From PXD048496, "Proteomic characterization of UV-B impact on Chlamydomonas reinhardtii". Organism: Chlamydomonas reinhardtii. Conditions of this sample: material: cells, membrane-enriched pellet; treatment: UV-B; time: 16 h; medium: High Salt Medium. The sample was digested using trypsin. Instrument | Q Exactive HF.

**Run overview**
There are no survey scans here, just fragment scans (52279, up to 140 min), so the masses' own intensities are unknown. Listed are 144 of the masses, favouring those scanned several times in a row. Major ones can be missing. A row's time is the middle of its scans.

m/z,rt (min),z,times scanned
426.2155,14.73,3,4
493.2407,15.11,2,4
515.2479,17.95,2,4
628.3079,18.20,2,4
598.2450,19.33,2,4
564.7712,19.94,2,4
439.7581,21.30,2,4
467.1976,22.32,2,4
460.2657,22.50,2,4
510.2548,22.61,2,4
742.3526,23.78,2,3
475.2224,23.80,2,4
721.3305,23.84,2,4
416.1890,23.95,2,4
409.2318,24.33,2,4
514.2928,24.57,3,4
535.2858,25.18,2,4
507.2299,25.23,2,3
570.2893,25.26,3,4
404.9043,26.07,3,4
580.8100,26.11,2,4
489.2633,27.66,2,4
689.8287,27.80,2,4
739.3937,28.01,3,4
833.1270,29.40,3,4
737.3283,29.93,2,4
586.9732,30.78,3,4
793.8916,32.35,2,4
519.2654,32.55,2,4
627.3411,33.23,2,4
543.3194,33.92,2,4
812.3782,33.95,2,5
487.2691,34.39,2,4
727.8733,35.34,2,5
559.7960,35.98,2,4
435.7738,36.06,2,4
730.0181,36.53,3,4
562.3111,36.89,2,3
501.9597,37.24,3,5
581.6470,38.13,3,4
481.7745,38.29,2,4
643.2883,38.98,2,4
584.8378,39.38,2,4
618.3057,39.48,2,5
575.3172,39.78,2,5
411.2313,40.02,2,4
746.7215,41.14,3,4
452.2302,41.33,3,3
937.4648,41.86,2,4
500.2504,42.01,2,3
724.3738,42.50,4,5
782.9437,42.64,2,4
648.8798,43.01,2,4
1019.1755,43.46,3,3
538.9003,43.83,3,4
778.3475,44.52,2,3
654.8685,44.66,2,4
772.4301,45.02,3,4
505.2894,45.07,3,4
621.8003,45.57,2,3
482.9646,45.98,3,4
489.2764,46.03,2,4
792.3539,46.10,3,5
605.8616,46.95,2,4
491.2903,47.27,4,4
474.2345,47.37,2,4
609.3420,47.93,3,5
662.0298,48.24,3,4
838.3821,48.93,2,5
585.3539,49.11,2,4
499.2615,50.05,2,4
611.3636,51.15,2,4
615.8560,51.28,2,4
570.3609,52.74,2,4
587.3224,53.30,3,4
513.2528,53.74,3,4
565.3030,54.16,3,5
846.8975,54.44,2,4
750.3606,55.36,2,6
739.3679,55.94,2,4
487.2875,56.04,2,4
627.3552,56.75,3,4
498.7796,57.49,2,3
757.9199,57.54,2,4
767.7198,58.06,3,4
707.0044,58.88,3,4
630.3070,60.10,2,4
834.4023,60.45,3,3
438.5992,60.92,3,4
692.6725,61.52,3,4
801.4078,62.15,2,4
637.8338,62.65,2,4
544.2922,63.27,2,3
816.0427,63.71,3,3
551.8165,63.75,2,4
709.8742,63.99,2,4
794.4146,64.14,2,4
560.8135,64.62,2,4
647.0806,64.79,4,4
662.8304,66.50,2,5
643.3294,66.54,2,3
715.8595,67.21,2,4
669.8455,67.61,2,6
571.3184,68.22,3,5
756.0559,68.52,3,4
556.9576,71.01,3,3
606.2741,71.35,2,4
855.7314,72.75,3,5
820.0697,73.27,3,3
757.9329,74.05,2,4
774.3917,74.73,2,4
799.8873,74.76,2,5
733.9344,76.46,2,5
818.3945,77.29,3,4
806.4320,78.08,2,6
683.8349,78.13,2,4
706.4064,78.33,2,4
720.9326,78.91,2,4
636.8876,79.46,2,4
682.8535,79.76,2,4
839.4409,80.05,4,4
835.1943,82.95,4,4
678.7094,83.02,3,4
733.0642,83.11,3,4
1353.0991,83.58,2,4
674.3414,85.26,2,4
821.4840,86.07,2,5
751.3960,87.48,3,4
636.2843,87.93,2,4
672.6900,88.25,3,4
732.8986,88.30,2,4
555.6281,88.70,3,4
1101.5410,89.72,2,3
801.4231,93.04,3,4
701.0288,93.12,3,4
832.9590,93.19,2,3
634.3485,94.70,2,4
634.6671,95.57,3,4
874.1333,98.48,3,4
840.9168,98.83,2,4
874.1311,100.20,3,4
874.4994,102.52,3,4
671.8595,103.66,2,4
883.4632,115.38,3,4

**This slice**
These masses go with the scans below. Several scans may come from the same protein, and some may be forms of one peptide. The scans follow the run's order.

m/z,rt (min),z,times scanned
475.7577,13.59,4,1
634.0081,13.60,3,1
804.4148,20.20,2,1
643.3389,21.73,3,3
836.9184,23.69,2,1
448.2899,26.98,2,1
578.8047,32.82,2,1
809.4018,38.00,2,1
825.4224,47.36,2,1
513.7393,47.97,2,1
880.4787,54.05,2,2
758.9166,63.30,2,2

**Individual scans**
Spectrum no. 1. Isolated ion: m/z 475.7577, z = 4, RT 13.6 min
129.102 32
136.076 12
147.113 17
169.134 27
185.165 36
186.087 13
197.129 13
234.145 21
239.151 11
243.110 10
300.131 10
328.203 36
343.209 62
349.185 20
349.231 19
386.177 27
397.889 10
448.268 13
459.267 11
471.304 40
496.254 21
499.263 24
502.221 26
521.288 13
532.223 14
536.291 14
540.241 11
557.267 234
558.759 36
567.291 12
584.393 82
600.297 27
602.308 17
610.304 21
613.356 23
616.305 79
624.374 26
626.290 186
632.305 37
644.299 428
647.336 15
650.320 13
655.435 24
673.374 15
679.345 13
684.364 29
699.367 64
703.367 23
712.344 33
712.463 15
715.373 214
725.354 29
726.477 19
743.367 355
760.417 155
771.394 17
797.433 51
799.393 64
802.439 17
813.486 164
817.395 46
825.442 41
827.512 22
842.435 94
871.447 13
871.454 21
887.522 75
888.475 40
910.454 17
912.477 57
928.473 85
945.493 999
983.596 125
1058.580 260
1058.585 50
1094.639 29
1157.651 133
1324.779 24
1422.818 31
Top candidate: VREGDSVVIGQC[Carbamidomethyl]RPLSK, probability 99%
From: Small ribosomal subunit protein uS17 N-terminal domain-containing protein (CHLRE_12g514500v5, A8JHC3)
Peak labels:
- y(1), 147.113
- y(2), 234.145
- y(6), 760.417
- y(7), 888.475
- y(8), 945.493
- y(9), 1058.580
- y(10), 1157.651
- b(5), 557.267
- b(6), 644.299
- b(7), 743.367
- b(8), 842.435
- y(1)-18, 129.102
- y(7)-17, 871.447
- y(8)-17, 928.473
- b(2)-17, 239.151
- b(5)-17, 540.241
- b(6)-18, 626.290
- b(7)-18, 725.354
- a(6), 616.305
- a(7), 715.373
- internal GQ, 186.087
- internal GQC[Carbamidomethyl]R, 502.221

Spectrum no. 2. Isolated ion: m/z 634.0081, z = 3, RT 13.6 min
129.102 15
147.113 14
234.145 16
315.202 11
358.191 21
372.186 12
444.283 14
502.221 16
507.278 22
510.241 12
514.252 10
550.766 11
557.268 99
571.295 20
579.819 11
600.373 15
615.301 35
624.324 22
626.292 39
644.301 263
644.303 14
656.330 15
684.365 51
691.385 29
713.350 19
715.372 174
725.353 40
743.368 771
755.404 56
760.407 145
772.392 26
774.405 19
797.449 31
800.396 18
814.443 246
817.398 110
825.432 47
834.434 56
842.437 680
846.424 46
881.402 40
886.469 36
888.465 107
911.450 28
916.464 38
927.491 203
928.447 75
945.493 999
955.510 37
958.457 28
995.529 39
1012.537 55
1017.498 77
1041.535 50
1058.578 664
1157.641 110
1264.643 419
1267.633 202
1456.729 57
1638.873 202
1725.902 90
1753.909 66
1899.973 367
The same neutral mass as scan 1, in a different charge state and at about the same time. Recurring here: that scan's b(8), y(1), y(2), y(6), y(7), y(8), y(9) and y(10).
Top candidate: VREGDSVVIGQC[Carbamidomethyl]RPLSK, probability 99%
From: Small ribosomal subunit protein uS17 N-terminal domain-containing protein (CHLRE_12g514500v5, A8JHC3)
Peak labels:
- y(1), 147.113
- y(2), 234.145
- y(4), 444.283
- y(5), 600.373
- y(6), 760.407
- y(7), 888.465
- y(8), 945.493
- y(9), 1058.578
- y(10), 1157.641
- b(5), 557.268
- b(6), 644.301
- b(7), 743.368
- b(7)^2, 372.186
- b(8), 842.437
- b(9), 955.510
- b(10), 1012.537
- b(13), 1456.729
- b(16), 1753.909
- y(1)-18, 129.102
- y(8)-18, 927.491
- y(9)-17, 1041.535
- b(6)-18, 626.292
- b(7)-18, 725.353
- b(10)-17, 995.529
- b(15)-17^2, 825.432
- a(7), 715.372
- a(8), 814.443
- a(16), 1725.902
- internal GQC[Carbamidomethyl]R, 502.221

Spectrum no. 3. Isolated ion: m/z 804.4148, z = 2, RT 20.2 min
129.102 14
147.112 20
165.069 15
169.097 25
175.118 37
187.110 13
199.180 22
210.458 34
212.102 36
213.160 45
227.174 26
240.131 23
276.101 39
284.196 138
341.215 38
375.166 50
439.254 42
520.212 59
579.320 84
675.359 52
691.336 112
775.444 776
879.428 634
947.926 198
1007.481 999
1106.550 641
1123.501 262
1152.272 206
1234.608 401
Top candidate: ILM[Oxidation]QVQGNEQIYR, probability 99%
From: Mitochondrial carrier protein (CHLRE_03g202400v5, A0A2K3DZB9)
Peak labels:
- y(1), 175.118
- y(4), 579.320
- y(7), 879.428
- y(8), 1007.481
- y(9), 1106.550
- y(10), 1234.608
- y(11)^2, 691.336
- b(2), 227.174
- a(2), 199.180
- internal M[Oxidation]Q, 276.101
- internal M[Oxidation]QV, 375.166

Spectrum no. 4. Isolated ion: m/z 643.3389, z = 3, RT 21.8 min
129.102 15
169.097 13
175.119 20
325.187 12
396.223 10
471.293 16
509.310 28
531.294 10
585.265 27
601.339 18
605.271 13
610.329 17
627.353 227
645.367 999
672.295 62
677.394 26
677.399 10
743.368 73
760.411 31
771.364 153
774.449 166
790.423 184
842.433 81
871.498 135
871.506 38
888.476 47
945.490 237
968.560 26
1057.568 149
Top candidate: [Formyl]-VREGDSVVIGQC[Carbamidomethyl]RPLSK, probability 35%
From: Small ribosomal subunit protein uS17 N-terminal domain-containing protein (CHLRE_12g514500v5, A8JHC3), if the peptide is right
Peak labels:
- y(6), 760.411
- y(7), 888.476
- y(8), 945.490
- b(5), 585.265
- b(6), 672.295
- b(7), 771.364
- y(1)-18, 129.102
- a(7), 743.368

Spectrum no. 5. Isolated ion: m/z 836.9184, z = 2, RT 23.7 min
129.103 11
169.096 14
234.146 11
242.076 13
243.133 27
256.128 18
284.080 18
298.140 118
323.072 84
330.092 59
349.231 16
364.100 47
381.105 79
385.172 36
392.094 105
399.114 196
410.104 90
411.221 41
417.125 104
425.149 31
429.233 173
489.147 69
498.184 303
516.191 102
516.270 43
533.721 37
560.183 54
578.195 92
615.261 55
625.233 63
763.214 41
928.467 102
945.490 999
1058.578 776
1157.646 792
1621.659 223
Top candidate: [Formyl]-EGDSVVIGQC[Carbamidomethyl]RPLSK, probability 40%
From: Small ribosomal subunit protein uS17 N-terminal domain-containing protein (CHLRE_12g514500v5, A8JHC3), if the peptide is right
Peak labels:
- y(2), 234.146
- y(8), 945.490
- y(9), 1058.578
- y(10), 1157.646
- b(3), 330.092
- b(4), 417.125
- b(5), 516.191
- b(6), 615.261
- y(1)-18, 129.103
- y(8)-17, 928.467
- b(4)-18, 399.114
- b(5)-18, 498.184

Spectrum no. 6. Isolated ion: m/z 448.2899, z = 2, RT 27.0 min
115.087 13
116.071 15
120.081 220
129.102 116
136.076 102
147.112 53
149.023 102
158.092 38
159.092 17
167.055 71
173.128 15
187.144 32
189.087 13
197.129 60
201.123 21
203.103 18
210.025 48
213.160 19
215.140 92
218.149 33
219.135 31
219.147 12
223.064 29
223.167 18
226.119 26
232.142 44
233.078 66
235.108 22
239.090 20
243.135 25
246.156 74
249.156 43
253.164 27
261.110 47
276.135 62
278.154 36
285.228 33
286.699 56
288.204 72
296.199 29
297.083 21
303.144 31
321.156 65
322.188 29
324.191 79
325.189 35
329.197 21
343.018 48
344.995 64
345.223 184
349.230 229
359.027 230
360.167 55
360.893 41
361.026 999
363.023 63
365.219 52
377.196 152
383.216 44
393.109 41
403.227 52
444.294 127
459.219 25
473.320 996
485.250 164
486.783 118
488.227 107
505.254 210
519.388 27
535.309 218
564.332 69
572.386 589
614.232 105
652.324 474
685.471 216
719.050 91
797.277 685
Top candidate: [Gln->pyro-Glu]-QVLVGLRK, probability 45%
From: Protein kinase (STL1, Q84V17), if the peptide is right
Peak labels:
- y(1), 147.112
- y(4), 473.320
- y(5), 572.386
- y(5)^2, 286.699
- y(6), 685.471
- b(3), 324.191
- y(1)-18, 129.102
- a(3), 296.199

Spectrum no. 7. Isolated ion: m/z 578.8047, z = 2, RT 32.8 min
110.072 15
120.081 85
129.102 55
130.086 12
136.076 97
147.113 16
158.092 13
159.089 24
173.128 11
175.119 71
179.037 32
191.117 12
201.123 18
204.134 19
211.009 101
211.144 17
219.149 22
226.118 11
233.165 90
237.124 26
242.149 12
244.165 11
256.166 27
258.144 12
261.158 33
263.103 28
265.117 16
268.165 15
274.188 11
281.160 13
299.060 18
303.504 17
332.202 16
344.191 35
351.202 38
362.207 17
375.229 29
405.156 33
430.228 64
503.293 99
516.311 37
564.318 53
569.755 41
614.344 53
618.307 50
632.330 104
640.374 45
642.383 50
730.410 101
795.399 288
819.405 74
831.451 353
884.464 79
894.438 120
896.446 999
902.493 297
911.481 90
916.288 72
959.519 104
Top candidate: FLTYEQLSR, probability 99%
From: Mitochondrial carrier protein (CHLRE_03g202400v5, A0A2K3DZB9)
Peak labels:
- y(1), 175.119
- y(4), 503.293
- y(5), 632.330
- y(6), 795.399
- y(7), 896.446
- b(2), 261.158
- b(3), 362.207
- y(1)-17, 158.092
- a(2), 233.165
- internal LS-28, 173.128
- internal LS, 201.123
- internal TY-28, 237.124
- internal QL, 242.149
- internal TY, 265.117
- imm F, 120.081
- imm Y, 136.076

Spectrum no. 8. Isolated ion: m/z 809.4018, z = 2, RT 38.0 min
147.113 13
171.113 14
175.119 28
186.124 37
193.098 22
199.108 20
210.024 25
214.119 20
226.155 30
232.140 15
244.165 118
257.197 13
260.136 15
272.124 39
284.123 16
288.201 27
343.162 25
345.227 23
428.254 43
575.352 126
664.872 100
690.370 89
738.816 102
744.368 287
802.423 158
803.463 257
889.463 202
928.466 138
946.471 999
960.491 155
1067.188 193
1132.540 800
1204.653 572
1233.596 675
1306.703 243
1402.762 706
Top candidate: GDVLTWGSGSQGQLGR, probability 99%
From: RCC1-like domain-containing protein (CHLRE_12g498450v5, A8JGJ7)
Peak labels:
- y(1), 175.119
- y(2), 232.140
- y(3), 345.227
- y(8), 802.423
- y(9), 889.463
- y(10), 946.471
- y(11), 1132.540
- y(12), 1233.596
- b(3), 272.124
- y(10)-18, 928.466
- internal LG, 171.113
Probable second peptide in the scan: NVPTGSSAVIDSTVLR (2+), giving b(2) 214.119, y(2) 288.201, y(5) 575.352, y(7) 803.463, y(12) 1204.653, y(14) 1402.762

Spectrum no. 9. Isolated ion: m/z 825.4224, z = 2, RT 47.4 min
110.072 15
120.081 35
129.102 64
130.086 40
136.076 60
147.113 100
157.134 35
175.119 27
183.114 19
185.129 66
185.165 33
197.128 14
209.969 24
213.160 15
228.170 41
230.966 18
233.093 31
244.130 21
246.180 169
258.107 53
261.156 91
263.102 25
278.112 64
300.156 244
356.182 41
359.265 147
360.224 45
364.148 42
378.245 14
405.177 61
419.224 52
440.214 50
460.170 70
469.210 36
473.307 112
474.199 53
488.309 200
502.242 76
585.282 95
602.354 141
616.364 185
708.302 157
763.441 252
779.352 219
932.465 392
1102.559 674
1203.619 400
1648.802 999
Top candidate: LADFTGLSNEELVNK, probability 99%
From: Uncharacterized protein (CHLRE_06g259850v5, A8HXM1)
Peak labels:
- y(1), 147.113
- y(2), 261.156
- y(3), 360.224
- y(4), 473.307
- y(5), 602.354
- y(8), 932.465
- y(10), 1102.559
- y(11), 1203.619
- b(2), 185.129
- b(3), 300.156
- y(1)-18, 129.102
- y(1)-17, 130.086
- y(2)-17, 244.130
- a(2), 157.134
- internal LV-28, 185.165
- internal LV, 213.160
- internal DF, 263.102
- internal DFT, 364.148
- internal SNEE, 460.170
- imm F, 120.081

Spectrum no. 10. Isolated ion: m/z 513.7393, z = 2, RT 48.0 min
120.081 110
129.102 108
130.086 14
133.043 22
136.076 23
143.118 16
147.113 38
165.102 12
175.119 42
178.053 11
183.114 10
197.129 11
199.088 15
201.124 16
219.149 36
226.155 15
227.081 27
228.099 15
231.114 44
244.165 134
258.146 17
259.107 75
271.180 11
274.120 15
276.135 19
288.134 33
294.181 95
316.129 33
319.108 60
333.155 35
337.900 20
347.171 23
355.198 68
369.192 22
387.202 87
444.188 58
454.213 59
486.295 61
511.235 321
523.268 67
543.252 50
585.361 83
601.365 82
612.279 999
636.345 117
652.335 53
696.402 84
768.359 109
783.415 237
Top candidate: [Gln->pyro-Glu]-QFGVTGC[Carbamidomethyl]FK, probability 99%
From: Small ribosomal subunit protein uS17 N-terminal domain-containing protein (CHLRE_12g514500v5, A8JHC3)
Peak labels:
- y(1), 147.113
- y(2), 294.181
- y(3), 454.213
- y(4), 511.235
- y(5), 612.279
- b(2), 259.107
- b(3), 316.129
- y(1)-18, 129.102
- y(1)-17, 130.086
- y(6)-18^2, 347.171
- a(2), 231.114
- a(3), 288.134
- internal VT-18, 183.114
- internal VT, 201.124
- internal GVT, 258.146
- internal TGC[Carbamidomethyl], 319.108
- imm F, 120.081
- imm C(cam), 133.043

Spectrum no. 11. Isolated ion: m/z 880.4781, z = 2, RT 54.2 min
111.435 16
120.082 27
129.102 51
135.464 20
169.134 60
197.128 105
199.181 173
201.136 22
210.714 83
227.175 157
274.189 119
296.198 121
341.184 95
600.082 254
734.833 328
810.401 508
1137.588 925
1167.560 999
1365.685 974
Top candidate: IIAPVVDEIAGEYKDK, probability 90%
From: Thioredoxin M-type, chloroplastic (TRXM, P23400)
Peak labels:
- y(7), 810.401
- y(10), 1167.560
- y(12), 1365.685
- b(2), 227.175
- y(1)-18, 129.102
- a(2), 199.181
- internal PV-28, 169.134
- internal PV, 197.128
- internal PVV, 296.198

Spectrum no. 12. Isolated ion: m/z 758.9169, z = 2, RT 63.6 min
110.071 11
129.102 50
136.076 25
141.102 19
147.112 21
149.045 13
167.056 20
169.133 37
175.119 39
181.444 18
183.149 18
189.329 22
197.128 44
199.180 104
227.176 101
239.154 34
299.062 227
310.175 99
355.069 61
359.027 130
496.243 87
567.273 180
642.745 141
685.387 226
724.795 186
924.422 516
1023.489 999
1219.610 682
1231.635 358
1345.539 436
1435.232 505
Compared with scan 11, this peptide measures about 243.12 Da lighter. Recurring here: scan 11's b(2). Moved by the same mass: scan 11's y(7) to 567.273 (y(5) here), y(10) to 924.422 (y(8) here).
Top candidate: IIAPVVDEIAGEYK, probability 99%
From: Thioredoxin M-type, chloroplastic (TRXM, P23400)
Peak labels:
- y(1), 147.112
- y(2), 310.175
- y(4), 496.243
- y(5), 567.273
- y(8), 924.422
- y(9), 1023.489
- y(11), 1219.610
- b(2), 227.176
- y(1)-18, 129.102
- a(2), 199.180
- internal PV-28, 169.133
- internal PV, 197.128
- imm Y, 136.076

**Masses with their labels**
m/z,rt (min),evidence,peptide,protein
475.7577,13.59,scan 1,VREGDSVVIGQC[Carbamidomethyl]RPLSK,Small ribosomal subunit protein uS17 N-terminal domain-containing protein (A8JHC3)
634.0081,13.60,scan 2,VREGDSVVIGQC[Carbamidomethyl]RPLSK,Small ribosomal subunit protein uS17 N-terminal domain-containing protein (A8JHC3)
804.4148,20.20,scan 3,ILM[Oxidation]QVQGNEQIYR,Mitochondrial carrier protein (A0A2K3DZB9)
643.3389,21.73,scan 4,[Formyl]-VREGDSVVIGQC[Carbamidomethyl]RPLSK (only a guess),"Small ribosomal subunit protein uS17 N-terminal domain-containing protein (A8JHC3), if the peptide is right"
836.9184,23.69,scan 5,[Formyl]-EGDSVVIGQC[Carbamidomethyl]RPLSK (only a guess),"Small ribosomal subunit protein uS17 N-terminal domain-containing protein (A8JHC3), if the peptide is right"
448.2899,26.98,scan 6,[Gln->pyro-Glu]-QVLVGLRK (only a guess),"STL1, if the peptide is right"
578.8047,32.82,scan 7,FLTYEQLSR,Mitochondrial carrier protein (A0A2K3DZB9)
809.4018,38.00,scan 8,GDVLTWGSGSQGQLGR,RCC1-like domain-containing protein (A8JGJ7)
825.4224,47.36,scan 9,LADFTGLSNEELVNK,Uncharacterized protein (A8HXM1)
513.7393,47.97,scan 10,[Gln->pyro-Glu]-QFGVTGC[Carbamidomethyl]FK,Small ribosomal subunit protein uS17 N-terminal domain-containing protein (A8JHC3)
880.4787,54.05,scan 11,IIAPVVDEIAGEYKDK,TRXM
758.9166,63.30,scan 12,IIAPVVDEIAGEYK,TRXM

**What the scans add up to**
- Scans 1, 2 and 10: 2 peptides of Small ribosomal subunit protein uS17 N-terminal domain-containing protein (CHLRE_12g514500v5, A8JHC3). These scans cover residues 12-20 and 117-133 of its 156 residues. Scans 4 and 5 may belong here too.
- Scans 3 and 7: 2 peptides of Mitochondrial carrier protein (CHLRE_03g202400v5, A0A2K3DZB9). These scans cover residues 57-69 and 106-114 of its 336 residues.
- Scans 11 and 12: 2 peptides of Thioredoxin M-type, chloroplastic (TRXM, P23400). These scans cover residues 69-84 of its 140 residues.